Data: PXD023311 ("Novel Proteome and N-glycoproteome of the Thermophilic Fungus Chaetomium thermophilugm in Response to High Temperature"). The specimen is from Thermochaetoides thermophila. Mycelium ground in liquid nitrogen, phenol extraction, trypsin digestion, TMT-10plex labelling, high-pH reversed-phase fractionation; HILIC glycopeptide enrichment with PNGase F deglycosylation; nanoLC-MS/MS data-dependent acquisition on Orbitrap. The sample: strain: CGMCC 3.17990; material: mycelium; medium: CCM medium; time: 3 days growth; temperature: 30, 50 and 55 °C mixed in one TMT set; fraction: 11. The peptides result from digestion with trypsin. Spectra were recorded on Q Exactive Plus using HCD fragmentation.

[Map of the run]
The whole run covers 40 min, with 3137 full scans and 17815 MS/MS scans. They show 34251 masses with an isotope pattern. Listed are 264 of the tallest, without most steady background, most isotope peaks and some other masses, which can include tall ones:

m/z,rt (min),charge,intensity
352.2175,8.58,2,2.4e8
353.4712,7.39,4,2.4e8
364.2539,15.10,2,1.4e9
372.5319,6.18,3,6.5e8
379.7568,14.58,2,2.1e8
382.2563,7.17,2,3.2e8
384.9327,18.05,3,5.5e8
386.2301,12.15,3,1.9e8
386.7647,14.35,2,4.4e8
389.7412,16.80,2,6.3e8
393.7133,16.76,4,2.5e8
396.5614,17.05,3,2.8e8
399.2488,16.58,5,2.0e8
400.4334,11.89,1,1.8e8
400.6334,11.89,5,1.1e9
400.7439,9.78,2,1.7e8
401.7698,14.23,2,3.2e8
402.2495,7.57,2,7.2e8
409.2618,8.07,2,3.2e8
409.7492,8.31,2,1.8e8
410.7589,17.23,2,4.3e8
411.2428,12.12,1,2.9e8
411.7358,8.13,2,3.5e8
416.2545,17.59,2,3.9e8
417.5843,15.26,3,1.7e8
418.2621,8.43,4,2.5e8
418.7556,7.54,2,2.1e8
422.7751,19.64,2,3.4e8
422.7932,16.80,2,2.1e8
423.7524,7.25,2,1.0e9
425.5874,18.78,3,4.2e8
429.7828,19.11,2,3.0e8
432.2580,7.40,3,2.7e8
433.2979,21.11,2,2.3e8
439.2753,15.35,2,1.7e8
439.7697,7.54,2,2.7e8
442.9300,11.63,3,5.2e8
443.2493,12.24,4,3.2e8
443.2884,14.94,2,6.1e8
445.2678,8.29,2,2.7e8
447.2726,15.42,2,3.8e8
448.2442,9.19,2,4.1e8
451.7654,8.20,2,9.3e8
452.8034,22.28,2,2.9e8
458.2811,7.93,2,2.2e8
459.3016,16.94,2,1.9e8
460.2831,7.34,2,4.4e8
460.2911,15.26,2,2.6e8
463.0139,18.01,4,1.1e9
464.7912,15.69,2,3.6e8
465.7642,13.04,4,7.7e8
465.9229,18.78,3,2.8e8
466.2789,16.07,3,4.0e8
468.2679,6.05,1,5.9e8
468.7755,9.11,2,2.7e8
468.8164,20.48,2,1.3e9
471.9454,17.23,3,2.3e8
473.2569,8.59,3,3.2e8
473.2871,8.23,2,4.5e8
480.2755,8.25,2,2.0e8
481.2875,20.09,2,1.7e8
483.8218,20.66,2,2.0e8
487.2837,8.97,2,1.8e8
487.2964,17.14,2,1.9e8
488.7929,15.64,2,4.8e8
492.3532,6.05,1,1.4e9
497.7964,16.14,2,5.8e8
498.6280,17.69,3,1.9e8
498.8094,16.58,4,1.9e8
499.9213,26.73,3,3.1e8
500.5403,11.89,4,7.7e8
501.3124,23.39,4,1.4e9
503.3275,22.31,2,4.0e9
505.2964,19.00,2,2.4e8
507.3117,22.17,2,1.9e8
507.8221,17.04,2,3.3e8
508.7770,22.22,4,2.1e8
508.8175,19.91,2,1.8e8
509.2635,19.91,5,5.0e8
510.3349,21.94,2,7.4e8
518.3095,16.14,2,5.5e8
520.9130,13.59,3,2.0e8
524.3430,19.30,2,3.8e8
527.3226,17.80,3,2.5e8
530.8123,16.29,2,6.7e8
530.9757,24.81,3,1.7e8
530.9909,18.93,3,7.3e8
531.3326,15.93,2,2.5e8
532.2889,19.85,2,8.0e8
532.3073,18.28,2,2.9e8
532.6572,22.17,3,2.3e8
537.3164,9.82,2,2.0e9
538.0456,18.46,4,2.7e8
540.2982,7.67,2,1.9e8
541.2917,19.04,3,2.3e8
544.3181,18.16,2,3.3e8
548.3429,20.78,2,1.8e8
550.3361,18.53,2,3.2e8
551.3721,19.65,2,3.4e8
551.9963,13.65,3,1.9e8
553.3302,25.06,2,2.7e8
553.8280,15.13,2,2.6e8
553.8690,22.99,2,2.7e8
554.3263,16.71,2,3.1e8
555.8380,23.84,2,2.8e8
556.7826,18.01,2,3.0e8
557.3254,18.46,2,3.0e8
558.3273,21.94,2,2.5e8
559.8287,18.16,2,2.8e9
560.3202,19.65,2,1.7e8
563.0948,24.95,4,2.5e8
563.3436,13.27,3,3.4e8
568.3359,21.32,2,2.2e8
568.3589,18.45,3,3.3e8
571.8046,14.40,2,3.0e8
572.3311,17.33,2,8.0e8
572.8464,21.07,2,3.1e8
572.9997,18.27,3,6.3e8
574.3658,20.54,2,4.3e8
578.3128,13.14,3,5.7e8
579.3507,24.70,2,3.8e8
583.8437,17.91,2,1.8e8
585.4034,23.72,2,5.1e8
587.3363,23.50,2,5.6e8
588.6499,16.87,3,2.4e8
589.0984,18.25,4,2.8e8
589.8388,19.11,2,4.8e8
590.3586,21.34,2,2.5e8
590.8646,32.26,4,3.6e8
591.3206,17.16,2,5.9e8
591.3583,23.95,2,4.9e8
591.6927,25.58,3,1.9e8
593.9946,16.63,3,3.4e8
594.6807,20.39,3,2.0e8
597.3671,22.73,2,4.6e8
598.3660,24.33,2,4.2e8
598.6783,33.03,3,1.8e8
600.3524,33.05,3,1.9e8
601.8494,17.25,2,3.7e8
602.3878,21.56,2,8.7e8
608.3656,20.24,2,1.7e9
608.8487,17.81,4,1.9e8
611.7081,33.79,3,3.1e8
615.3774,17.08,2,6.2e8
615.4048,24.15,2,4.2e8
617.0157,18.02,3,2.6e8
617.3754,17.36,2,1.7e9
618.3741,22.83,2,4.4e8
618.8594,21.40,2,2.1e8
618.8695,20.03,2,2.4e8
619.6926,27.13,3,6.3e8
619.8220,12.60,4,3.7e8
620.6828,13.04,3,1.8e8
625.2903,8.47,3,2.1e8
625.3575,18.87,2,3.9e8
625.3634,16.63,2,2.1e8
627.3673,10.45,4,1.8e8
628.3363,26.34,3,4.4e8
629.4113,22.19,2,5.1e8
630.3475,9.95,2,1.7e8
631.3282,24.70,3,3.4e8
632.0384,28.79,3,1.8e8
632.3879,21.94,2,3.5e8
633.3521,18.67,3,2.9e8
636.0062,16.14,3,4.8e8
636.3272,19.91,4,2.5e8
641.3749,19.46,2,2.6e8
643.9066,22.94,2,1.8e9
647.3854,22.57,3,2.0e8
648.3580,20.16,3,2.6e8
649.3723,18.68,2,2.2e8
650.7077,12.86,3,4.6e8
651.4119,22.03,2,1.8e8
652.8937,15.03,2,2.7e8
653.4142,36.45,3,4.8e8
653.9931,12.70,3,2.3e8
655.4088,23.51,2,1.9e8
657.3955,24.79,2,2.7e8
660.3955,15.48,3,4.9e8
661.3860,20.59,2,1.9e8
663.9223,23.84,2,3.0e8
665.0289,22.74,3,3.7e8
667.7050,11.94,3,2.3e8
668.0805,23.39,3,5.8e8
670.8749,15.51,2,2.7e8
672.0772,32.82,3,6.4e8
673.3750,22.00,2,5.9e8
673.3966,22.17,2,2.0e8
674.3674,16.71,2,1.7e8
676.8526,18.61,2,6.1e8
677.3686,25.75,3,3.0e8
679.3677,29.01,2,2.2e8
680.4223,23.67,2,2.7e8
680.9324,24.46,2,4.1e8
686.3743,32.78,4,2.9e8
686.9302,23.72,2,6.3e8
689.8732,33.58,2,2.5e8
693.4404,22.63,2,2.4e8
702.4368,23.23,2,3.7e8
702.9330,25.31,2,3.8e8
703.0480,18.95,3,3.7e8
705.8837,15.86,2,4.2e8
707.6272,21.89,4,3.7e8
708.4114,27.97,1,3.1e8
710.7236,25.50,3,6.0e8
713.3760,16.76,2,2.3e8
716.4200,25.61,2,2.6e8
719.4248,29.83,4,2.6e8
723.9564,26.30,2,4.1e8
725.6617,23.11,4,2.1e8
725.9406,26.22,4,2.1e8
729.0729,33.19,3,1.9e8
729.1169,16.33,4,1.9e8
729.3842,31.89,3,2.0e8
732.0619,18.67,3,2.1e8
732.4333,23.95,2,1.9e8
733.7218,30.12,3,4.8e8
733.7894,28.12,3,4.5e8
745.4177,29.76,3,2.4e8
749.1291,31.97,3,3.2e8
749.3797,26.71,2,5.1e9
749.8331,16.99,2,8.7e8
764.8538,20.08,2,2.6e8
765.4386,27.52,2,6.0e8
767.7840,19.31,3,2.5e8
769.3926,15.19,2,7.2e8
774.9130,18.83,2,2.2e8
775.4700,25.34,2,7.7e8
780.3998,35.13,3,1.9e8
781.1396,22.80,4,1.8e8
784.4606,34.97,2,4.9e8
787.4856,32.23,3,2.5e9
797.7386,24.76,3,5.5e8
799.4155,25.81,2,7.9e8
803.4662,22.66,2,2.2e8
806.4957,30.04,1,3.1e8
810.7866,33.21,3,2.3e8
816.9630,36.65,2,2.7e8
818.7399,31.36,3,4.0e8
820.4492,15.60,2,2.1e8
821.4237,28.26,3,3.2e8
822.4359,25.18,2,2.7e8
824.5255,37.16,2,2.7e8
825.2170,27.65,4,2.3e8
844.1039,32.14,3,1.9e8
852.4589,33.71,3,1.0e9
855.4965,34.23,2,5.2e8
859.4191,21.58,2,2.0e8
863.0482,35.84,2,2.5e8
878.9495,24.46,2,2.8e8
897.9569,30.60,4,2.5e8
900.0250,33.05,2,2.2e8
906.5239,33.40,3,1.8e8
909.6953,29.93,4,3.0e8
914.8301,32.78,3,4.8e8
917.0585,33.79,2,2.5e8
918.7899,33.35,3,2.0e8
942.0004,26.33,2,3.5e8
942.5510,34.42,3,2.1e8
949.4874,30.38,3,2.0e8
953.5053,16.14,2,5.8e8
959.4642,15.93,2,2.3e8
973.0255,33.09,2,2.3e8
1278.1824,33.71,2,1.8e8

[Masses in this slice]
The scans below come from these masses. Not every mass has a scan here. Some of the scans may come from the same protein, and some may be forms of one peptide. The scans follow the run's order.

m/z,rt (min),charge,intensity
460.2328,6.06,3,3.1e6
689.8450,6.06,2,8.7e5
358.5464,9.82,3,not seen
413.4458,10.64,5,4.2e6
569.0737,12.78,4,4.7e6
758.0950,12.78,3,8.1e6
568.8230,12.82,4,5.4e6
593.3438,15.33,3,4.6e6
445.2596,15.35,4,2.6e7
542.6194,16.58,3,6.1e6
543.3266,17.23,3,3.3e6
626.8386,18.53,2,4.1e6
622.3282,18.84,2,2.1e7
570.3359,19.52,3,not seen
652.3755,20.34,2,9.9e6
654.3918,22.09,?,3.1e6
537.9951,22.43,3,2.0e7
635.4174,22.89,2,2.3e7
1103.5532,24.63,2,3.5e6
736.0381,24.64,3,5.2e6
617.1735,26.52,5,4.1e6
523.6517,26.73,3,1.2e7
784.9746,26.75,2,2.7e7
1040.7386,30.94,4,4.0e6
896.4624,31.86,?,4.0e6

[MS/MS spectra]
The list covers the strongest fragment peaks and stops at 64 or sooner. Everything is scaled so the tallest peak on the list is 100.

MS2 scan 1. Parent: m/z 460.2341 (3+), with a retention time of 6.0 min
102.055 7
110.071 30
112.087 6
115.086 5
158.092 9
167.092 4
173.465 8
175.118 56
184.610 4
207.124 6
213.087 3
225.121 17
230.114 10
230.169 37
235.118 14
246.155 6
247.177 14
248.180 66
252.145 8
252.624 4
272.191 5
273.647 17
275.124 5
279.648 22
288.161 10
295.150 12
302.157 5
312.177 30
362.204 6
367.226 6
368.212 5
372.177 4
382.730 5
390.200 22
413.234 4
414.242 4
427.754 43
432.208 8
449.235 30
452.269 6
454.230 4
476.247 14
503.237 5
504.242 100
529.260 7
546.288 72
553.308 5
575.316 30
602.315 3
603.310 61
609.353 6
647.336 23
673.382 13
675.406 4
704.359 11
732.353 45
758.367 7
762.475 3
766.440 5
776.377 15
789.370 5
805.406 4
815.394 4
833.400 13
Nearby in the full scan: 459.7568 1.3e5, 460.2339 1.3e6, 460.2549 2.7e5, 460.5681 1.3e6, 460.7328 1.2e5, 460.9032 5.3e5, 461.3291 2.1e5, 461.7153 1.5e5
Peak labels: y1+ +R (175.118), y2+ +H (312.177), y3+ +H (449.235), y3++ (225.121), y4+ +P (546.288), y4++ (273.647), y5+ +T (647.336), y6+ +E (776.377), b1+ +[TMT6plex]-C[Carbamidomethyl] (390.200), b2+ +N (504.242), b3+ +V (603.310), b4+ +E (732.353), b5+ +T (833.400), y1-NH3+ (158.092), y2-NH3+ (295.150), y3-NH3+ (432.208), y4-NH3+ (529.260), y6-H2O+ (758.367), b5-H2O+ (815.394), a1+ (362.204), a2+ (476.247), a3+ (575.316), a4+ (704.359), a5+ (805.406), prec-H2O+++ (454.230), internal-PH-CO (207.124), internal-PH (235.118), internal-HH (275.124), internal-PHH (372.177), imm(E) (102.055), imm(H) (110.071), imm(R-NH3) (112.087), whole tag (230.169)
Best hit: [TMT6plex]-C[Carbamidomethyl]NVETPHHR (secure, 99%)
From: glutamate--tRNA ligase (CTHT_0024950, G0S5P0, Chaetomium thermophilum)

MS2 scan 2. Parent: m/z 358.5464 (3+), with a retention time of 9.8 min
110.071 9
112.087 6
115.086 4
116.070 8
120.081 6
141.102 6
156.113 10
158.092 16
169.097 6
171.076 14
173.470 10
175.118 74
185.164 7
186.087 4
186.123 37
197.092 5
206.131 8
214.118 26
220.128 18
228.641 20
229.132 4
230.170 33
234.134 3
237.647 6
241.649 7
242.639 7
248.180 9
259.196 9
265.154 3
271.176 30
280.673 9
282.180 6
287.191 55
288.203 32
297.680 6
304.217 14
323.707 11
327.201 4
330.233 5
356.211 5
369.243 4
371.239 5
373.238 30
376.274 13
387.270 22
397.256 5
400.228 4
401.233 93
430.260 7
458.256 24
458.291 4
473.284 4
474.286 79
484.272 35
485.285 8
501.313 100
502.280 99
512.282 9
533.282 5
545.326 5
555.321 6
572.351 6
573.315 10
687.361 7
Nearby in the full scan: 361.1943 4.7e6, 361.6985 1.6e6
Peak labels: y1+ +R (175.118), y2+ +I (288.203), y3+ +V (387.270), y4+ +N (501.313), y5+ +A (572.351), b1+ +[TMT6plex]-G (287.191), b2+ +N (401.233), b3+ +T (502.280), b4+ +A (573.315), b5+ +N (687.361), y1-NH3+ (158.092), y2-NH3+ (271.176), y5-NH3+ (555.321), b3-H2O+ (484.272), a1+ (259.196), a2+ (373.238), a3+ (474.286), a4+ (545.326), internal-AN (186.087), internal-NV-CO (186.123), internal-NV (214.118), internal-NVI (327.201), imm(R-NH3) (112.087), whole tag (230.170)
Best hit: [TMT6plex]-GNTANVIR (secure, 99%)
From: ADP/ATP translocase (CTHT_0015330, G0S1Y8, Chaetomium thermophilum)

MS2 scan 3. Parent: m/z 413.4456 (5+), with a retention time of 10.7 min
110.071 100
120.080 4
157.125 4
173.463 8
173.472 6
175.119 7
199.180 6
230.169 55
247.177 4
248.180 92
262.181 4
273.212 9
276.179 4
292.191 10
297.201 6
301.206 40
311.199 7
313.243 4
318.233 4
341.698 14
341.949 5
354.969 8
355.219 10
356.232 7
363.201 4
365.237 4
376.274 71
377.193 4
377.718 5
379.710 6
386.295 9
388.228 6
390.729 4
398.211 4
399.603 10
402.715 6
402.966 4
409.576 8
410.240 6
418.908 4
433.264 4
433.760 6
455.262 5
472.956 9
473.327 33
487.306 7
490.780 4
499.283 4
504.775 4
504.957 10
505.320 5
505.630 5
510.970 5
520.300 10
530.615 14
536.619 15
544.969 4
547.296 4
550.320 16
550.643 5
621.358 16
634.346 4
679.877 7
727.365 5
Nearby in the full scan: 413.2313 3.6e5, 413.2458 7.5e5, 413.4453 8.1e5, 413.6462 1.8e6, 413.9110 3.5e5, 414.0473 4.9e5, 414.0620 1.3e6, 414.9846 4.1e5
Peak labels: no ion series assigned
Best hit: not identified

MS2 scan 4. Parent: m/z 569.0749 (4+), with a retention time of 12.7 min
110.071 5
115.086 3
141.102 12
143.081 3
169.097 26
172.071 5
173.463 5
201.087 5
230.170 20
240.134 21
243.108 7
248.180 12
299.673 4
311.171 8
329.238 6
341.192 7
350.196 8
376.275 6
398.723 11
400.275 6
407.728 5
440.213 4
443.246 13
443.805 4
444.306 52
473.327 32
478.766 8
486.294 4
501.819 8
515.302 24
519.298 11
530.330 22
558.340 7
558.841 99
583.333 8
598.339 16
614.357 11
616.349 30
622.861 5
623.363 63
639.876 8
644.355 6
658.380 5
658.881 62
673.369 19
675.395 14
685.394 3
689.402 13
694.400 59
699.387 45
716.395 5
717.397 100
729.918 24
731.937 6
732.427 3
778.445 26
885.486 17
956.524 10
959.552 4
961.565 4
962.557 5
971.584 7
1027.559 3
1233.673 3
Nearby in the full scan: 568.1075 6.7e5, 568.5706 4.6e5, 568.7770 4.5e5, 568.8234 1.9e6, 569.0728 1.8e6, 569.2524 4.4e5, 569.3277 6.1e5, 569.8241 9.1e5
Peak labels: y1+ +K[TMT6plex] (376.275), y2+ +P (473.327), y4++ +GK[TMT6plex] (444.306), y5++ +N[Deamidated] (501.819), y6++ +G (530.330), y7++ +G (558.841), y8++ +E (623.363), y9++ +A (658.881), y10++ +A (694.400), y11++ +A (729.918), y12++ +P (778.445), y12+++ (519.298), b1+ +[TMT6plex]-V (329.238), b2+ +A (400.275), b3+ +D (515.302), b4+ +T (616.349), b5+ +T (717.397), b7+ +PA (885.486), b8+ +A (956.524), b9+ +A (1027.559), y8-H2O++ (614.357), y10-H2O++ (685.394), b4-H2O+ (598.339), b5-H2O+ (699.387), a5+ (689.402), internal-AA-CO (115.086), internal-PA-CO (141.102), internal-AA (143.081), internal-PA (169.097), internal-AE (201.087), internal-PAA (240.134), internal-PAAA (311.171), internal-PAAAE (440.213), whole tag (230.170)
Best hit: [TMT6plex]-VADTTPAAAEGGN[Deamidated]GK[TMT6plex]PK[TMT6plex] at M+1 (probable, 90%)
From: Putative tRNA-binding protein (CTHT_0035530, G0S6Y9, Chaetomium thermophilum)

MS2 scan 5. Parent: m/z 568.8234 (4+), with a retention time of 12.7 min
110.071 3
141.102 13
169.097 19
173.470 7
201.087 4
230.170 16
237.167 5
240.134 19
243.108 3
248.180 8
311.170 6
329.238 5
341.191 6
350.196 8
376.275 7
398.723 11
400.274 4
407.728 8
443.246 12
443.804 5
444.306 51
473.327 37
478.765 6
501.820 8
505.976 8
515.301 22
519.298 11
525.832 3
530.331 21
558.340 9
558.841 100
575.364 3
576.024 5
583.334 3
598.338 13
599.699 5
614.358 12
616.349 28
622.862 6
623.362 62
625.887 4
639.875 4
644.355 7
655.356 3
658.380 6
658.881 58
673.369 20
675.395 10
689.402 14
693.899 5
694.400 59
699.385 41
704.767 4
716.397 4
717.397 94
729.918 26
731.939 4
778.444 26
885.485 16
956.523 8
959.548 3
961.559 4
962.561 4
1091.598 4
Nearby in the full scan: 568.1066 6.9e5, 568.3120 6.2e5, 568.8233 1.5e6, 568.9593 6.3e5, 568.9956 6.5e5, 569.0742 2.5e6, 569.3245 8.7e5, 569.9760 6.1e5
Peak labels: y1+ +K[TMT6plex] (376.275), y2+ +P (473.327), y2++ (237.167), y4++ +GK[TMT6plex] (444.306), y5++ +N[Deamidated] (501.820), y6++ +G (530.331), y7++ +G (558.841), y8++ +E (623.362), y9++ +A (658.881), y10++ +A (694.400), y11++ +A (729.918), y12++ +P (778.444), y12+++ (519.298), b1+ +[TMT6plex]-V (329.238), b2+ +A (400.274), b3+ +D (515.301), b4+ +T (616.349), b5+ +T (717.397), b7+ +PA (885.485), b8+ +A (956.523), y8-H2O++ (614.358), b4-H2O+ (598.338), b5-H2O+ (699.385), a5+ (689.402), internal-PA-CO (141.102), internal-PA (169.097), internal-AE (201.087), internal-PAA (240.134), internal-PAAA (311.170), whole tag (230.170)
Best hit: [TMT6plex]-VADTTPAAAEGGN[Deamidated]GK[TMT6plex]PK[TMT6plex] (secure, 99%)
From: Putative tRNA-binding protein (CTHT_0035530, G0S6Y9, Chaetomium thermophilum)

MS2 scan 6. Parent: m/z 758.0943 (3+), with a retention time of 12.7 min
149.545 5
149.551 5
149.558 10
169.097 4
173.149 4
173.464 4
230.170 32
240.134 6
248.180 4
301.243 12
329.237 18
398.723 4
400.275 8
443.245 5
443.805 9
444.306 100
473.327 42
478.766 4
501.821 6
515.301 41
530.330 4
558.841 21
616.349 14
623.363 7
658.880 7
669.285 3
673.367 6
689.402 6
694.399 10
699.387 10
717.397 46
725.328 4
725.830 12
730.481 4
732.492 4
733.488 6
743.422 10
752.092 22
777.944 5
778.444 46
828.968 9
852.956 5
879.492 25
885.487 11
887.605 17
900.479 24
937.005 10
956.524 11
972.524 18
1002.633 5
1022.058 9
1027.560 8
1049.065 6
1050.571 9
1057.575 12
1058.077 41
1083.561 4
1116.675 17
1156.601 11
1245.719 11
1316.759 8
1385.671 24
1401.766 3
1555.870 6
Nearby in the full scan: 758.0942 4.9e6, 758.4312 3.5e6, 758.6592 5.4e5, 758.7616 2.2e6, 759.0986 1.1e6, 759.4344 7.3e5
The same neutral mass as scan 5, at another charge and at about the same time. Recurring here: that scan's y4++, y5++, y6++, y7++, y8++, y9++, y10++ and y12++.
Peak labels: y2+ +PK[TMT6plex] (473.327), y4+ +GK[TMT6plex] (887.605), y4++ (444.306), y5+ +N[Deamidated] (1002.633), y5++ (501.821), y6++ +G (530.330), y7+ +G (1116.675), y7++ (558.841), y8+ +E (1245.719), y8++ (623.363), y9+ +A (1316.759), y9++ (658.880), y10++ +A (694.399), y12+ +PA (1555.870), y12++ (778.444), y13++ +T (828.968), y14++ +T (879.492), y15++ +D (937.005), y16++ +A (972.524), b1+ +[TMT6plex]-V (329.237), b2+ +A (400.275), b3+ +D (515.301), b4+ +T (616.349), b5+ +T (717.397), b7+ +PA (885.487), b8+ +A (956.524), b9+ +A (1027.560), b10+ +E (1156.601), b13+ +GGN[Deamidated] (1385.671), b15++ +GK[TMT6plex] (900.479), b5-H2O+ (699.387), a1+ (301.243), a5+ (689.402), prec-H2O+++ (752.092), internal-PA (169.097), internal-PAA (240.134), whole tag (230.170)
Best hit: [TMT6plex]-VADTTPAAAEGGN[Deamidated]GK[TMT6plex]PK[TMT6plex] (secure, 99%)
From: Putative tRNA-binding protein (CTHT_0035530, G0S6Y9, Chaetomium thermophilum)

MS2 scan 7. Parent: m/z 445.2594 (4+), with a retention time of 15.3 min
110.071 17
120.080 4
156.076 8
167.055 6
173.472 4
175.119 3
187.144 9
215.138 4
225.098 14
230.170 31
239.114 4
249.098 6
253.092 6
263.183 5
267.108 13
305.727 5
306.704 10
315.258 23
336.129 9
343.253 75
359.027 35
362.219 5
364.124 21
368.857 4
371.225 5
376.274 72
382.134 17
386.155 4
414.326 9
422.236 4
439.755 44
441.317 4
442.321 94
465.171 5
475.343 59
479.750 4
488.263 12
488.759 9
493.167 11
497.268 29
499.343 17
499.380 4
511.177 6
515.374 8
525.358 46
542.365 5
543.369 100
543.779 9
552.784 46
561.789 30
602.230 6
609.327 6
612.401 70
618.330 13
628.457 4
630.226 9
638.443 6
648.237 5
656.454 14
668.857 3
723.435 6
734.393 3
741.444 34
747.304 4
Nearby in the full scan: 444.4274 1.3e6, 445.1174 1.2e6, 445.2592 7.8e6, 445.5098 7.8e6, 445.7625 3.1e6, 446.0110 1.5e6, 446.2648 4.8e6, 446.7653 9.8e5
Peak labels: y1+ +K[TMT6plex] (376.274), y2+ +V (475.343), y3+ +H (612.401), y3++ (306.704), y4+ +E (741.444), y4++ (371.225), y5++ +H (439.755), y6++ +N[Deamidated] (497.268), y7++ +E (561.789), y8++ +L (618.330), y9++ +T (668.857), b1+ +[TMT6plex]-I (343.253), b2+ +V (442.321), b3+ +T (543.369), b4+ +L (656.454), y4-H2O+ (723.435), y4-H2O++ (362.219), y6-H2O++ (488.263), y6-NH3++ (488.759), y7-H2O++ (552.784), y8-H2O++ (609.327), b3-H2O+ (525.358), b4-H2O+ (638.443), a1+ (315.258), a2+ (414.326), a3+ (515.374), a4+ (628.457), internal-TL-CO (187.144), internal-TL (215.138), internal-N[Deamidated]H-CO (225.098), internal-HE-CO (239.114), internal-HE-H2O (249.098), internal-N[Deamidated]H (253.092), internal-HE (267.108), internal-EN[Deamidated]H-H2O (364.124), internal-EN[Deamidated]H (382.134), internal-EN[Deamidated]HE (511.177), imm(H) (110.071), whole tag (230.170)
Best hit: [TMT6plex]-IVTLEN[Deamidated]HEHVK[TMT6plex] (secure, 98%)
From: Inhibitor I9 domain-containing protein (CTHT_0030080, G0S3P0, Chaetomium thermophilum)

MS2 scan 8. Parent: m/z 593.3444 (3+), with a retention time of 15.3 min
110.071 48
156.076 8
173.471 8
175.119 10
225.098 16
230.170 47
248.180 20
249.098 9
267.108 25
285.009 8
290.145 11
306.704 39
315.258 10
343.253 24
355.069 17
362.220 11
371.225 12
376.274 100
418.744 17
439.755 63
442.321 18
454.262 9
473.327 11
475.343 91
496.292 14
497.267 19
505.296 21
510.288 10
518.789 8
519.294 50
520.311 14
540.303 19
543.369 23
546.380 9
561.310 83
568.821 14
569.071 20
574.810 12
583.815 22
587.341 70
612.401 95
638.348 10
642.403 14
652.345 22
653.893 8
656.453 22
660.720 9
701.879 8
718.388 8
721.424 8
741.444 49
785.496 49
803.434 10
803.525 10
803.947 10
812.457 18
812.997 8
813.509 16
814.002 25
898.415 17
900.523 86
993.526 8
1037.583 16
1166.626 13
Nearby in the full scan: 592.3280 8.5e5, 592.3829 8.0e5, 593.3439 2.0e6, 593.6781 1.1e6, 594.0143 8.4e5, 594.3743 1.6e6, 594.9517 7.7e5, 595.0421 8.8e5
The same neutral mass as scan 7, at another charge and at about the same time. The peaks in common include that scan's y1+, y2+, y3+, y3++, y4+, y4++, y5++ and y6++.
Peak labels: y1+ +K[TMT6plex] (376.274), y2+ +V (475.343), y3+ +H (612.401), y3++ (306.704), y4+ +E (741.444), y4++ (371.225), y5++ +H (439.755), y6+ +N[Deamidated] (993.526), y6++ (497.267), y10++ (718.388), b1+ +[TMT6plex]-I (343.253), b2+ +V (442.321), b3+ +T (543.369), b4+ +L (656.453), b5+ +E (785.496), b6+ +N[Deamidated] (900.523), b7+ +H (1037.583), b7++ (519.294), b8+ +E (1166.626), b8++ (583.815), b9++ +H (652.345), b10++ +V (701.879), y4-H2O++ (362.220), b7-H2O++ (510.288), b8-H2O++ (574.810), a1+ (315.258), prec-H2O+++ (587.341), internal-HE-H2O (249.098), internal-HE (267.108), imm(H) (110.071), whole tag (230.170)
Best hit: [TMT6plex]-IVTLEN[Deamidated]HEHVK[TMT6plex] (secure, 99%)
From: Inhibitor I9 domain-containing protein (CTHT_0030080, G0S3P0, Chaetomium thermophilum)

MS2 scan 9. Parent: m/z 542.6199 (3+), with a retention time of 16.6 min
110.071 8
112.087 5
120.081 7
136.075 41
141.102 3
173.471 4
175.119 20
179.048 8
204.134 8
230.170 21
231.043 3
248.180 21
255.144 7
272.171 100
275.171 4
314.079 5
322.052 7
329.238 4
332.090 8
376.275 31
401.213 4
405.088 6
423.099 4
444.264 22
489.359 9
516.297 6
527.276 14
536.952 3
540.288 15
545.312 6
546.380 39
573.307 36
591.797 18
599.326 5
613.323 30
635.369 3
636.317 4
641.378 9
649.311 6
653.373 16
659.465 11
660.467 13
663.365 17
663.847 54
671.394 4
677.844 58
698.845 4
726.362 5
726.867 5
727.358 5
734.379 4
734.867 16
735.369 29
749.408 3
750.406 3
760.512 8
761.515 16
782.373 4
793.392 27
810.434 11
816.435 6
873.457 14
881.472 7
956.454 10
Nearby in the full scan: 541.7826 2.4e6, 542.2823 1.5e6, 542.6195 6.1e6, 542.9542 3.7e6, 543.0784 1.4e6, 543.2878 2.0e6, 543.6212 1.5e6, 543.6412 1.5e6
Peak labels: y1+ +R (175.119), y2+ +P (272.171), y3+ +E (401.213), y8++ (527.276), y9++ +E (591.797), y10++ +D (649.311), b1+ +[TMT6plex]-V (329.238), b2+ +D (444.264), b3+ +E (573.307), b5+ +YG (793.392), b6+ +Y (956.454), b8++ +IR (613.323), b9++ +E (677.844), y2-NH3+ (255.144), y4-NH3+ (540.288), y5-NH3+ (653.373), y6-NH3+ (816.435), y7-NH3+ (873.457), a3+ (545.312), imm(R-NH3) (112.087), imm(Y) (136.075), whole tag (230.170)
Best hit: [TMT6plex]-VDEYGYIREPR (secure, 99%)
From: DUF8035 domain-containing protein (CTHT_0014550, G0S1R6, Chaetomium thermophilum)

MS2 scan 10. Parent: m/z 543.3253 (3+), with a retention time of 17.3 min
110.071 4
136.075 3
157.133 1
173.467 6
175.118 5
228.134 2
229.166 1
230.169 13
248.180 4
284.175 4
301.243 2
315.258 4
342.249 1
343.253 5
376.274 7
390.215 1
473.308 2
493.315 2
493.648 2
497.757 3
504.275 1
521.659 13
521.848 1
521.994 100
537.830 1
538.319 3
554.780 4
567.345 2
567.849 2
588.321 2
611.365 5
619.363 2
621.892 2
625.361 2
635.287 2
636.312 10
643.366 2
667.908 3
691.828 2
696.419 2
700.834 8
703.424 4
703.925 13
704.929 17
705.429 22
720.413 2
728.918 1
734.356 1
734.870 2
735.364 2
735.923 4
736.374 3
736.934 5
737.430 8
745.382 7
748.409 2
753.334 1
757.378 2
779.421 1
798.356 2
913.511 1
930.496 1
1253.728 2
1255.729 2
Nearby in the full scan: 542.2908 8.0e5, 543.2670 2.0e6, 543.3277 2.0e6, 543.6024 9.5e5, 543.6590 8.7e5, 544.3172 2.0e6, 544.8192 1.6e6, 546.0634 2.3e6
Peak labels: y1+ +K[TMT6plex] (376.274), y6++ (643.366), b1+ +[TMT6plex]-I (343.253), b3+ +FE (619.363), b4+ +E (748.409), y6-CH4SO++ (611.365), a1+ (315.258), a4+ (720.413), prec-CH4SO+++ (521.994), whole tag (230.169)
Best hit: [TMT6plex]-IFEEM[Oxidation]K[TMT6plex]K[TMT6plex] (probable, 90%)
From: glutamate--tRNA ligase (CTHT_0024950, G0S5P0, Chaetomium thermophilum)

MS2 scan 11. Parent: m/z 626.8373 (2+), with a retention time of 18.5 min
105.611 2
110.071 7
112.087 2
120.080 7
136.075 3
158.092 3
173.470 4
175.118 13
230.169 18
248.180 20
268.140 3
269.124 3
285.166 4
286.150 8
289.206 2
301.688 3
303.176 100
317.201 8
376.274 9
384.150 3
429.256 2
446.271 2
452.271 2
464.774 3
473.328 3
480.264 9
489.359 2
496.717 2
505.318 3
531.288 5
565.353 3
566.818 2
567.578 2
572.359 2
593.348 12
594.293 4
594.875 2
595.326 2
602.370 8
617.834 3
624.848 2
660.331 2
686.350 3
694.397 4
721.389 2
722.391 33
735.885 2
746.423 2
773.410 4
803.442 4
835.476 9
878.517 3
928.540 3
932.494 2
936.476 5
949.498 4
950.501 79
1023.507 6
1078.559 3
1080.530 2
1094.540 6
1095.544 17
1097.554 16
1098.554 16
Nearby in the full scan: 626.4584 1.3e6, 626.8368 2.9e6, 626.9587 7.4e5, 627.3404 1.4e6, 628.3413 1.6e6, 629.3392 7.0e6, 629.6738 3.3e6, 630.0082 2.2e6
Peak labels: y1+ +R (175.118), y2+ +Q (303.176), y4+ +ID (531.288), y5+ +E (660.331), y6+ +L (773.410), y7+ +Y (936.476), b1+ +[TMT6plex]-S (317.201), b2+ +Y (480.264), b3+ +L (593.348), b4+ +E (722.391), b5+ +I (835.476), b6+ +D (950.501), b7+ +Q (1078.559), y1-NH3+ (158.092), y2-H2O+ (285.166), y2-NH3+ (286.150), b6-H2O+ (932.494), a1+ (289.206), a2+ (452.271), a3+ (565.353), a4+ (694.397), prec-H2O++ (617.834), imm(R-NH3) (112.087), imm(Y) (136.075), whole tag (230.169)
Best hit: [TMT6plex]-SYLEIDQR (secure, 99%)
From: DUF155 domain-containing protein (CTHT_0026180, G0S6B7, Chaetomium thermophilum)

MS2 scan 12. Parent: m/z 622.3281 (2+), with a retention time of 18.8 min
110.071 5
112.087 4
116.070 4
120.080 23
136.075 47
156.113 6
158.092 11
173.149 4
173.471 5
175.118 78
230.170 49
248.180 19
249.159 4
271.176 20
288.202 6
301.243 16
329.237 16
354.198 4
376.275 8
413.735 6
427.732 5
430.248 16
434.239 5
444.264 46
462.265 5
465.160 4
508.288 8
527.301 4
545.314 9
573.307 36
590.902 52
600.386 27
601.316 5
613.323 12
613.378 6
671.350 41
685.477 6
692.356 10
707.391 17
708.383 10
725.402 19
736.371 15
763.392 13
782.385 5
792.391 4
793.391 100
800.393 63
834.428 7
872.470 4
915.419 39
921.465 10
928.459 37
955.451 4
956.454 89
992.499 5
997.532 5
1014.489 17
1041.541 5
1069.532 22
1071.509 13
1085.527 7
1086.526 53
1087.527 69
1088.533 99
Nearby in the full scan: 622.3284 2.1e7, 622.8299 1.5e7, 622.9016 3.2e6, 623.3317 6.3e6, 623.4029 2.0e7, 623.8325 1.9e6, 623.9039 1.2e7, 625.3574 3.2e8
Compared with scan 9, this peptide measures about 382.20 Da lighter. Recurring here: scan 9's b1+, b2+, b3+, b5+, b6+ and y1+.
Peak labels: y1+ +R (175.118), y2+ +I (288.202), y4+ +GY (508.288), y5+ +Y (671.350), y6+ +E (800.393), y7+ +D (915.419), b1+ +[TMT6plex]-V (329.237), b2+ +D (444.264), b3+ +E (573.307), b4+ +Y (736.371), b5+ +G (793.391), b6+ +Y (956.454), b7+ +I (1069.532), y1-NH3+ (158.092), y2-NH3+ (271.176), y3-NH3+ (434.239), y6-H2O+ (782.385), a1+ (301.243), a3+ (545.314), a6+ (928.459), a7+ (1041.541), prec-H2O++ (613.323), internal-DEYG (465.160), imm(R-NH3) (112.087), imm(Y) (136.075), whole tag (230.170)
Best hit: [TMT6plex]-VDEYGYIR (secure, 99%)
From: DUF8035 domain-containing protein (CTHT_0014550, G0S1R6, Chaetomium thermophilum)

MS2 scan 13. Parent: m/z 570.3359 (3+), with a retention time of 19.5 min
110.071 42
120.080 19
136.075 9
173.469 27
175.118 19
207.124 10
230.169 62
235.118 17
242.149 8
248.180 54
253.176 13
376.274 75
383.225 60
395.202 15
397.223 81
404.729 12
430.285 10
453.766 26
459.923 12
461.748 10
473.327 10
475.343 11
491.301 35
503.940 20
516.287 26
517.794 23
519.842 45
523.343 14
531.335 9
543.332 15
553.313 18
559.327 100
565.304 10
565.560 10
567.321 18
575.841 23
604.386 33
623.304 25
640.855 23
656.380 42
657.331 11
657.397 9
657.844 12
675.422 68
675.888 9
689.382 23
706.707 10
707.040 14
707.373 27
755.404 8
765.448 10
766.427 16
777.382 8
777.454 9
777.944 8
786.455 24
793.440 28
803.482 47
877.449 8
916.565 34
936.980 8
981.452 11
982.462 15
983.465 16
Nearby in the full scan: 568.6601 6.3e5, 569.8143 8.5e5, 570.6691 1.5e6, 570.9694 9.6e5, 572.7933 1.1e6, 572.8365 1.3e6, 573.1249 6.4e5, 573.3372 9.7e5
Peak labels: y1+ +K[TMT6plex] (376.274), y2+ +D (491.301), y3+ +L (604.386), y4+ +A (675.422), y5+ +Q (803.482), y6+ +L (916.565), y8++ +PH (575.841), b2+ +[TMT6plex]-SI (430.285), b3+ +E (559.327), b4+ +P (656.380), b5+ +H (793.440), b5++ (397.223), b6++ +L (453.766), b7++ +Q (517.794), b8++ +A (553.313), y5-NH3+ (786.455), a3+ (531.335), a5+ (765.448), internal-PH-CO (207.124), internal-PH (235.118), internal-LQ (242.149), imm(H) (110.071), whole tag (230.169)
Best hit: [TMT6plex]-SIEPHLQALDK[TMT6plex] (secure, 99%)
From: glutamate--tRNA ligase (CTHT_0024950, G0S5P0, Chaetomium thermophilum)

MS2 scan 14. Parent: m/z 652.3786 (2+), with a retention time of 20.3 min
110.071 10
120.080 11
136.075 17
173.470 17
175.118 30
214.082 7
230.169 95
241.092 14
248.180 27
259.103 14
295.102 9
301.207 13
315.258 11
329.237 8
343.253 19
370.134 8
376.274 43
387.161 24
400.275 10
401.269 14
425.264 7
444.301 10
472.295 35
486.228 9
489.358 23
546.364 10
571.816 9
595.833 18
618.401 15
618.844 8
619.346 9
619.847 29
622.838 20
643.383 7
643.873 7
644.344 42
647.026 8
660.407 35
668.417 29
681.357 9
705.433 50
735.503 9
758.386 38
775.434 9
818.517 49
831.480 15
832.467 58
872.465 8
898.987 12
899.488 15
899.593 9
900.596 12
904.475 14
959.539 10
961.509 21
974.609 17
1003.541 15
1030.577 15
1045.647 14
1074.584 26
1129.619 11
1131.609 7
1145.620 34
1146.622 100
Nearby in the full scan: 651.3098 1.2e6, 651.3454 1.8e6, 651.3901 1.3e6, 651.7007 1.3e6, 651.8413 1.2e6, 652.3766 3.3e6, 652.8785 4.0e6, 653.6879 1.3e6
Peak labels: y1+ +R (175.118), y7+ (832.467), y8+ +E (961.509), b1+ +[TMT6plex]-L (343.253), b2+ +E (472.295), b4+ +PV (668.417), b5+ +Y (831.480), b6+ +Q (959.539), b7+ +A (1030.577), a1+ (315.258), a2+ (444.301), prec-NH3++ (643.873), imm(Y) (136.075), whole tag (230.169)
Best hit: [TMT6plex]-LEPVYQAVR (probable, 90%)
From: DUF155 domain-containing protein (CTHT_0026180, G0S6B7, Chaetomium thermophilum)

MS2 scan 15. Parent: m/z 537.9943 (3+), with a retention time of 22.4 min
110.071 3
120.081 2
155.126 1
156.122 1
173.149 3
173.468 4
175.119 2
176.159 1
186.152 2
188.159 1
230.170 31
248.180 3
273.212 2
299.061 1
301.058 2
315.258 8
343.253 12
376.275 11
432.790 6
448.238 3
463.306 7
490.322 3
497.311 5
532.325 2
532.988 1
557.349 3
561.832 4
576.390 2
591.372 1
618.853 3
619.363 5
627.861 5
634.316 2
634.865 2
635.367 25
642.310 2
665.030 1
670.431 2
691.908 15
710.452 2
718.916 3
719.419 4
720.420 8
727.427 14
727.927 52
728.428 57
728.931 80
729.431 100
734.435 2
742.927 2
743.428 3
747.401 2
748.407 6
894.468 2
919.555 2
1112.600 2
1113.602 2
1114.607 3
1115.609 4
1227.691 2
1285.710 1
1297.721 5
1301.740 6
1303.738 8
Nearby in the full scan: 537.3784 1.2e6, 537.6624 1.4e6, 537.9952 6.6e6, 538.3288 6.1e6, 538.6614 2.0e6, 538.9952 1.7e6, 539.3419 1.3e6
Compared with scan 10, the neutral mass is about 15.99 Da lighter. The peaks in common include that scan's b1+, b3+, b4+ and y1+. Shifted by that mass, divided by the ion's charge: that scan's y6++ to 635.367.
Peak labels: y1+ +K[TMT6plex] (376.275), y3++ +MK[TMT6plex] (432.790), y4++ +E (497.311), y5++ +E (561.832), y6++ +F (635.367), b1+ +[TMT6plex]-I (343.253), b2+ +F (490.322), b3+ +E (619.363), b4+ +E (748.407), b6++ +MK[TMT6plex] (618.853), a1+ (315.258), a3+ (591.372), prec-NH3+++ (532.325), imm(F) (120.081), whole tag (230.170)
Best hit: [TMT6plex]-IFEEMK[TMT6plex]K[TMT6plex] (secure, 99%)
From: glutamate--tRNA ligase (CTHT_0024950, G0S5P0, Chaetomium thermophilum)

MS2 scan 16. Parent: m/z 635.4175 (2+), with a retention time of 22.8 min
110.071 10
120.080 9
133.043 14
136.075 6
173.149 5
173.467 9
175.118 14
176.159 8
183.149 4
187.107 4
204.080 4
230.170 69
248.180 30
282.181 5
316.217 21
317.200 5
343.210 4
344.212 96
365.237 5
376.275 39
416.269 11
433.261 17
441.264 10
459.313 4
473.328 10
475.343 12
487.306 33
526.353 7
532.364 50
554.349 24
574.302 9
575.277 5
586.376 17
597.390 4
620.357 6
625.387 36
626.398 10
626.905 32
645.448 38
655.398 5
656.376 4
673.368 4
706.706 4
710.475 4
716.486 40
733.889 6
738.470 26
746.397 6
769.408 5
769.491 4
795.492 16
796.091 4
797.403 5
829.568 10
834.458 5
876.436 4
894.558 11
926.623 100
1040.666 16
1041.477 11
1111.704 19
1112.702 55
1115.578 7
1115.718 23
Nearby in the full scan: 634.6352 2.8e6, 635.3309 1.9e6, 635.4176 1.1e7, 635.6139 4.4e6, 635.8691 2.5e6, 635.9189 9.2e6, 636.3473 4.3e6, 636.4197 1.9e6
Peak labels: y1+ +K[TMT6plex] (376.275), y2+ +V (475.343), y3+ +G (532.364), y4+ +L (645.448), y5+ +A (716.486), y6+ +L (829.568), y7+ +P (926.623), b1+ +[TMT6plex]-N (344.212), b2+ +P (441.264), b3+ +L (554.349), b4+ +A (625.387), b5+ +L (738.470), b6+ +G (795.492), b7+ +V (894.558), a1+ (316.217), a3+ (526.353), a4+ (597.390), a5+ (710.475), prec-NH3++ (626.905), internal-PLA (282.181), whole tag (230.170)
Best hit: [TMT6plex]-NPLALGVK[TMT6plex] (secure, 99%)
From: alpha-glucosidase (CTHT_0064960, G0SG42, Chaetomium thermophilum)

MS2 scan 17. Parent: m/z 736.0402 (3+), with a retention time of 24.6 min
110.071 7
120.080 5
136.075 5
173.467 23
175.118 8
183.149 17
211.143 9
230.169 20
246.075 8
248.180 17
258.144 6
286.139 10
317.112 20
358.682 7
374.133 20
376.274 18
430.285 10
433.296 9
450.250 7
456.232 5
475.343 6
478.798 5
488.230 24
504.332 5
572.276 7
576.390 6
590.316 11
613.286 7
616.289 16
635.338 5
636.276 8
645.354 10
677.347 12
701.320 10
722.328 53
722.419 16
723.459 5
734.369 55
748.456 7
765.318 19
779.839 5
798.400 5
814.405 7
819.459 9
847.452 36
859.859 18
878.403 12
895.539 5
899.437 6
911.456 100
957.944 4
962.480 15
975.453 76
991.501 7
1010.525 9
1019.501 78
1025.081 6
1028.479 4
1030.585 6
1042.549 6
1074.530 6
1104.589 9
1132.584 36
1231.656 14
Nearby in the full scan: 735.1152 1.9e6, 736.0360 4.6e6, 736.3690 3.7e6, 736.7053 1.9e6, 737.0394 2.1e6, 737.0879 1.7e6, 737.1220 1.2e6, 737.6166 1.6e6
Peak labels: y1+ +R (175.118), y5+ (636.276), y6+ +E (765.318), y7+ +L (878.403), y8+ +P (975.453), y8++ (488.230), y9+ +V (1074.530), b2+ +[TMT6plex]-TV (430.285), b3+ +C[Carbamidomethyl] (590.316), b4+ +S (677.347), b5+ +G (734.369), b6+ +L (847.452), b7+ +N[Deamidated] (962.480), b8+ +G (1019.501), b9+ +L (1132.584), b10+ +V (1231.656), y5-CH4SO+ (572.276), y6-CH4SO+ (701.320), y7-CH4SO+ (814.405), y8-CH4SO+ (911.456), y8-CH4SO++ (456.232), y9-CH4SO+ (1010.525), a6+ (819.459), a8+ (991.501), a9+ (1104.589), internal-PL-CO (183.149), internal-PL (211.143), internal-SGL (258.144), internal-GLN[Deamidated] (286.139), whole tag (230.169)
Best hit: [TMT6plex]-TVC[Carbamidomethyl]SGLN[Deamidated]GLVPLEEM[Oxidation]QGR (secure, 99%)
From: Putative tRNA-binding protein (CTHT_0035530, G0S6Y9, Chaetomium thermophilum)

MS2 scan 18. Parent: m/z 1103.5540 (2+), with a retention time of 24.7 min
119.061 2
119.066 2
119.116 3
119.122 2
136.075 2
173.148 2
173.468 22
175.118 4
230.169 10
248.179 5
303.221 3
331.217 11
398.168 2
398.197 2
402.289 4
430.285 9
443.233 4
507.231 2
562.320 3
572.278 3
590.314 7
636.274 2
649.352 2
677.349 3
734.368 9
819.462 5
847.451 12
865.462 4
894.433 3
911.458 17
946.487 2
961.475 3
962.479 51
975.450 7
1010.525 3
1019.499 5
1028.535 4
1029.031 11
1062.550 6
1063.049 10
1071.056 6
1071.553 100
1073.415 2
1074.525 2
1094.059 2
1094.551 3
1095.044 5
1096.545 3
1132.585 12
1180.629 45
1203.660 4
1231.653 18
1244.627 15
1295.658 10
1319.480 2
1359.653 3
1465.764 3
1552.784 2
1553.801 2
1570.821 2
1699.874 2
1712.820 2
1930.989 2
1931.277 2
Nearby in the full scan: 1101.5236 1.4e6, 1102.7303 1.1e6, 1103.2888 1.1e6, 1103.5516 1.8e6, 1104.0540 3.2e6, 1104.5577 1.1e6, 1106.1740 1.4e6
The same neutral mass as scan 17, in a different charge state and at about the same time. Recurring here: that scan's b7+, b8+, b9+, b10+, y1+, y5+, y8+ and y9+.
Peak labels: y1+ +R (175.118), y4+ +M[Oxidation]QG (507.231), y5+ +E (636.274), y8+ +PLE (975.450), y9+ +V (1074.525), y11+ +GL (1244.627), y12+ +N[Deamidated] (1359.653), b1+ +[TMT6plex]-T (331.217), b2+ +V (430.285), b3+ +C[Carbamidomethyl] (590.314), b4+ +S (677.349), b5+ +G (734.368), b6+ +L (847.451), b7+ +N[Deamidated] (962.479), b8+ +G (1019.499), b9+ +L (1132.585), b10+ +V (1231.653), b13+ +PLE (1570.821), b14+ +E (1699.874), y4-CH4SO+ (443.233), y5-CH4SO+ (572.278), y8-CH4SO+ (911.458), y9-CH4SO+ (1010.525), y11-CH4SO+ (1180.629), y12-CH4SO+ (1295.658), y14-CH4SO+ (1465.764), y15-CH4SO+ (1552.784), y16-CH4SO+ (1712.820), b13-NH3+ (1553.801), a1+ (303.221), a2+ (402.289), a3+ (562.320), a4+ (649.352), a6+ (819.462), a10+ (1203.660), prec-CH4SO++ (1071.553), prec-H2O++ (1094.551), prec-NH3++ (1095.044), whole tag (230.169)
Best hit: [TMT6plex]-TVC[Carbamidomethyl]SGLN[Deamidated]GLVPLEEM[Oxidation]QGR (secure, 99%)
From: Putative tRNA-binding protein (CTHT_0035530, G0S6Y9, Chaetomium thermophilum)

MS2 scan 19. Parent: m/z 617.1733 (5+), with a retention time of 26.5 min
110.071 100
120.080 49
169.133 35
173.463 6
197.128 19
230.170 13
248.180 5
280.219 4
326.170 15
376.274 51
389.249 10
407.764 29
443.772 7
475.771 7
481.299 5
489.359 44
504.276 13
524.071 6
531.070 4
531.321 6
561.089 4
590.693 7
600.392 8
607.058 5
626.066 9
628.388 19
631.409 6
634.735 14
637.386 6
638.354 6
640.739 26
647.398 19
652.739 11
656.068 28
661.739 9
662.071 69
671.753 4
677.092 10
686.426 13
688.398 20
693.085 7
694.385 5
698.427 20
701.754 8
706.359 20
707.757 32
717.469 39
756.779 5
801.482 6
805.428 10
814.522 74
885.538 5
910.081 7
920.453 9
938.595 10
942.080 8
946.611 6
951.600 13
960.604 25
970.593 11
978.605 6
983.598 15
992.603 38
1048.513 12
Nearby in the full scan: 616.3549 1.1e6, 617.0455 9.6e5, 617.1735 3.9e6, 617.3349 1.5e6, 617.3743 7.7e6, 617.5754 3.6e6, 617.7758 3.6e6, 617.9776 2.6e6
Peak labels: y1+ +K[TMT6plex] (376.274), y2+ +I (489.359), y4+ +VE (717.469), y5+ +P (814.522), y5++ (407.764), y6++ +F (481.299), b4++ (475.771), b11++ (885.538), b11+++ (590.693), b12++ +L (942.080), b12+++ (628.388), b13++ +T (992.603), b13+++ (662.071), b14+++ +H (707.757), b15+++ +F (756.779), y3-H2O+ (600.392), b13-H2O++ (983.598), internal-PV-CO (169.133), internal-PV (197.128), internal-PVE (326.170), imm(H) (110.071), imm(F) (120.080), whole tag (230.170)
Best hit: [TMT6plex]-K[TMT6plex]M[Oxidation]TDIINRPILLTHFPVEIK[TMT6plex] (probable, 90%)
From: asparagine--tRNA ligase (CTHT_0069950, G0SHG6, Chaetomium thermophilum)

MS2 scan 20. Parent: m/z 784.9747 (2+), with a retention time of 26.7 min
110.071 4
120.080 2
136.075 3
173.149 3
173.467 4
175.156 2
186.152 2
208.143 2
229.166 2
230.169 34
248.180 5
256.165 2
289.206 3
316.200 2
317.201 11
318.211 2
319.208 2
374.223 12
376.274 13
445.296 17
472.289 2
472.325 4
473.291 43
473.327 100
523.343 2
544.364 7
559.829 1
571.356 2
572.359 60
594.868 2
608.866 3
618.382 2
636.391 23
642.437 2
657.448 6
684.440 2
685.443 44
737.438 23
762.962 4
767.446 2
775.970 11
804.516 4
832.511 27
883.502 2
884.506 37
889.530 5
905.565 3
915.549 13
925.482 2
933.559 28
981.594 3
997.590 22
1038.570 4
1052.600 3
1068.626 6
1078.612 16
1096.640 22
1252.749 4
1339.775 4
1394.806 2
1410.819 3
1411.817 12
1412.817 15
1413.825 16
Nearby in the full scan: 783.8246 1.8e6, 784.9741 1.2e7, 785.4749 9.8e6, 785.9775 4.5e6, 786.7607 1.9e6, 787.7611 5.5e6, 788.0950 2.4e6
Peak labels: y1+ +K[TMT6plex] (376.274), y2+ +P (473.327), y3+ +Y (636.391), y4+ +T (737.438), y5+ +F (884.506), y6+ +I (997.590), y9+ +GVV (1252.749), b1+ +[TMT6plex]-S (317.201), b2+ +G (374.223), b3+ +V (473.291), b4+ +V (572.359), b5+ +I (685.443), b6+ +F (832.511), b7+ +T (933.559), y3-H2O+ (618.382), b7-H2O+ (915.549), b8-H2O+ (1078.612), a1+ (289.206), a3+ (445.296), a4+ (544.364), a5+ (657.448), a6+ (804.516), a7+ (905.565), prec-H2O++ (775.970), internal-GVV (256.165), imm(F) (120.080), imm(Y) (136.075), whole tag (230.169)
Best hit: [TMT6plex]-SGVVIFTYPK[TMT6plex] (secure, 99%)
From: thioredoxin-dependent peroxiredoxin (CTHT_0063520, G0SEF1, Chaetomium thermophilum)

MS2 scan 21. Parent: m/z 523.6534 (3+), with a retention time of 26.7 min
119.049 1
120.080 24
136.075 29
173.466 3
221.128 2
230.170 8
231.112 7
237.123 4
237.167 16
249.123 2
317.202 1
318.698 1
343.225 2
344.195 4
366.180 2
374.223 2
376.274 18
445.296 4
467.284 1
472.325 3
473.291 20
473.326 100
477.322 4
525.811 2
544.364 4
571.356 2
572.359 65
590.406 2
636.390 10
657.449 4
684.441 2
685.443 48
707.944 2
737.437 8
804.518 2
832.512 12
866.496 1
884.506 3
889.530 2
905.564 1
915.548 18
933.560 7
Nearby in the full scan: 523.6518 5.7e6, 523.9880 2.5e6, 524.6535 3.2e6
The same neutral mass as scan 20, at another charge and at about the same time. Shared peaks include that scan's b5+, b6+, b7+, y1+, y2+, y3+, y4+ and y5+.
Peak labels: y1+ +K[TMT6plex] (376.274), y2+ +P (473.326), y2++ (237.167), y3+ +Y (636.390), y3++ (318.698), y4+ +T (737.437), y5+ +F (884.506), b1+ +[TMT6plex]-S (317.202), b2+ +G (374.223), b3+ +V (473.291), b4+ +V (572.359), b5+ +I (685.443), b6+ +F (832.512), b7+ +T (933.560), y5-H2O+ (866.496), b7-H2O+ (915.548), a3+ (445.296), a4+ (544.364), a5+ (657.449), a6+ (804.518), a7+ (905.564), internal-FT-CO (221.128), internal-FT-H2O (231.112), internal-FT (249.123), imm(F) (120.080), imm(Y) (136.075), whole tag (230.170)
Best hit: [TMT6plex]-SGVVIFTYPK[TMT6plex] (secure, 99%)
From: thioredoxin-dependent peroxiredoxin (CTHT_0063520, G0SEF1, Chaetomium thermophilum)

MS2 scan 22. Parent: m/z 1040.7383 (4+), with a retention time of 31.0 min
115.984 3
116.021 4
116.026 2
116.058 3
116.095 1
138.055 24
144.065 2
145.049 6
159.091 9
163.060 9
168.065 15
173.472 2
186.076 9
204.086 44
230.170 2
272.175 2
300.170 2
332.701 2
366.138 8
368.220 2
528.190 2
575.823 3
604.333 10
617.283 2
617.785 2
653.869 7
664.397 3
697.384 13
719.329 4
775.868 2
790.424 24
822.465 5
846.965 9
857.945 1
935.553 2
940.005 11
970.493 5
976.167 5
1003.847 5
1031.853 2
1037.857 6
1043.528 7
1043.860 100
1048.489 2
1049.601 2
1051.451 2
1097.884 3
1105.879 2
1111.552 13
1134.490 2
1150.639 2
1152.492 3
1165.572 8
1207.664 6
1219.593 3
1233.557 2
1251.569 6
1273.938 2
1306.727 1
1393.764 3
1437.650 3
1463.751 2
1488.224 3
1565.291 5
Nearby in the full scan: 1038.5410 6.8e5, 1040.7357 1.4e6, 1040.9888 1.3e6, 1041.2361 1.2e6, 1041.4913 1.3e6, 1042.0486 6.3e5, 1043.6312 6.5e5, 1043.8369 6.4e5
Peak labels: no ion series assigned
Best hit: unidentified

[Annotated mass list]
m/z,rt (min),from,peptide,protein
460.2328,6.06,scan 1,[TMT6plex]-C[Carbamidomethyl]NVETPHHR,glutamate--tRNA ligase (G0S5P0)
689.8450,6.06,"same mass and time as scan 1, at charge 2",[TMT6plex]-C[Carbamidomethyl]NVETPHHR,glutamate--tRNA ligase (G0S5P0)
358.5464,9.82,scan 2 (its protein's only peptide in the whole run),[TMT6plex]-GNTANVIR,ADP/ATP translocase (G0S1Y8) (rests on one peptide)
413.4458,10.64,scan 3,unknown,-
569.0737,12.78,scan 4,[TMT6plex]-VADTTPAAAEGGN[Deamidated]GK[TMT6plex]PK[TMT6plex] at M+1,Putative tRNA-binding protein (G0S6Y9)
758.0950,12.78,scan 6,[TMT6plex]-VADTTPAAAEGGN[Deamidated]GK[TMT6plex]PK[TMT6plex],Putative tRNA-binding protein (G0S6Y9)
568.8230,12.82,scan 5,[TMT6plex]-VADTTPAAAEGGN[Deamidated]GK[TMT6plex]PK[TMT6plex],Putative tRNA-binding protein (G0S6Y9)
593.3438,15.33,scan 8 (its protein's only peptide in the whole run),[TMT6plex]-IVTLEN[Deamidated]HEHVK[TMT6plex],Inhibitor I9 domain-containing protein (G0S3P0) (rests on one peptide)
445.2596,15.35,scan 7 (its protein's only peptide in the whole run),[TMT6plex]-IVTLEN[Deamidated]HEHVK[TMT6plex],Inhibitor I9 domain-containing protein (G0S3P0) (rests on one peptide)
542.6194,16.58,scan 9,[TMT6plex]-VDEYGYIREPR,DUF8035 domain-containing protein (G0S1R6)
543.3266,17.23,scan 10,[TMT6plex]-IFEEM[Oxidation]K[TMT6plex]K[TMT6plex],glutamate--tRNA ligase (G0S5P0)
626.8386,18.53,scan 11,[TMT6plex]-SYLEIDQR,DUF155 domain-containing protein (G0S6B7)
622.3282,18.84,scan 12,[TMT6plex]-VDEYGYIR,DUF8035 domain-containing protein (G0S1R6)
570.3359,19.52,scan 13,[TMT6plex]-SIEPHLQALDK[TMT6plex],glutamate--tRNA ligase (G0S5P0)
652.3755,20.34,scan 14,[TMT6plex]-LEPVYQAVR,DUF155 domain-containing protein (G0S6B7)
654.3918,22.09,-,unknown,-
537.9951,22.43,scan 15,[TMT6plex]-IFEEMK[TMT6plex]K[TMT6plex],glutamate--tRNA ligase (G0S5P0)
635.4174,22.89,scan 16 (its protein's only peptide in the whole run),[TMT6plex]-NPLALGVK[TMT6plex],alpha-glucosidase (G0SG42) (rests on one peptide)
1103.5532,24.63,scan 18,[TMT6plex]-TVC[Carbamidomethyl]SGLN[Deamidated]GLVPLEEM[Oxidation]QGR,Putative tRNA-binding protein (G0S6Y9)
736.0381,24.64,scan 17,[TMT6plex]-TVC[Carbamidomethyl]SGLN[Deamidated]GLVPLEEM[Oxidation]QGR,Putative tRNA-binding protein (G0S6Y9)
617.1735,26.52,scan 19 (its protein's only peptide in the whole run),[TMT6plex]-K[TMT6plex]M[Oxidation]TDIINRPILLTHFPVEIK[TMT6plex],asparagine--tRNA ligase (G0SHG6) (rests on one peptide)
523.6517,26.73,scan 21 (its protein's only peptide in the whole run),[TMT6plex]-SGVVIFTYPK[TMT6plex],thioredoxin-dependent peroxiredoxin (G0SEF1) (rests on one peptide)
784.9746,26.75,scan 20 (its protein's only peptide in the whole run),[TMT6plex]-SGVVIFTYPK[TMT6plex],thioredoxin-dependent peroxiredoxin (G0SEF1) (rests on one peptide)
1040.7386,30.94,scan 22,unknown,-
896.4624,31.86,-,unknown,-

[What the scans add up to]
- Scans 1, 10, 13 and 15: 3 peptides of glutamate--tRNA ligase (CTHT_0024950, G0S5P0, Chaetomium thermophilum). These scans cover residues 19-29, 246-252 and 283-291 of its 637 residues.
- Scans 4, 5, 6, 17 and 18: 2 peptides of Putative tRNA-binding protein (CTHT_0035530, G0S6Y9, Chaetomium thermophilum). These scans cover residues 173-189 and 261-278 of its 406 residues.
- Scans 9 and 12: 2 peptides of DUF8035 domain-containing protein (CTHT_0014550, G0S1R6, Chaetomium thermophilum). These scans cover residues 7-17 of its 562 residues.
- Scans 11 and 14: 2 peptides of DUF155 domain-containing protein (CTHT_0026180, G0S6B7, Chaetomium thermophilum). These scans cover residues 517-533 of its 591 residues.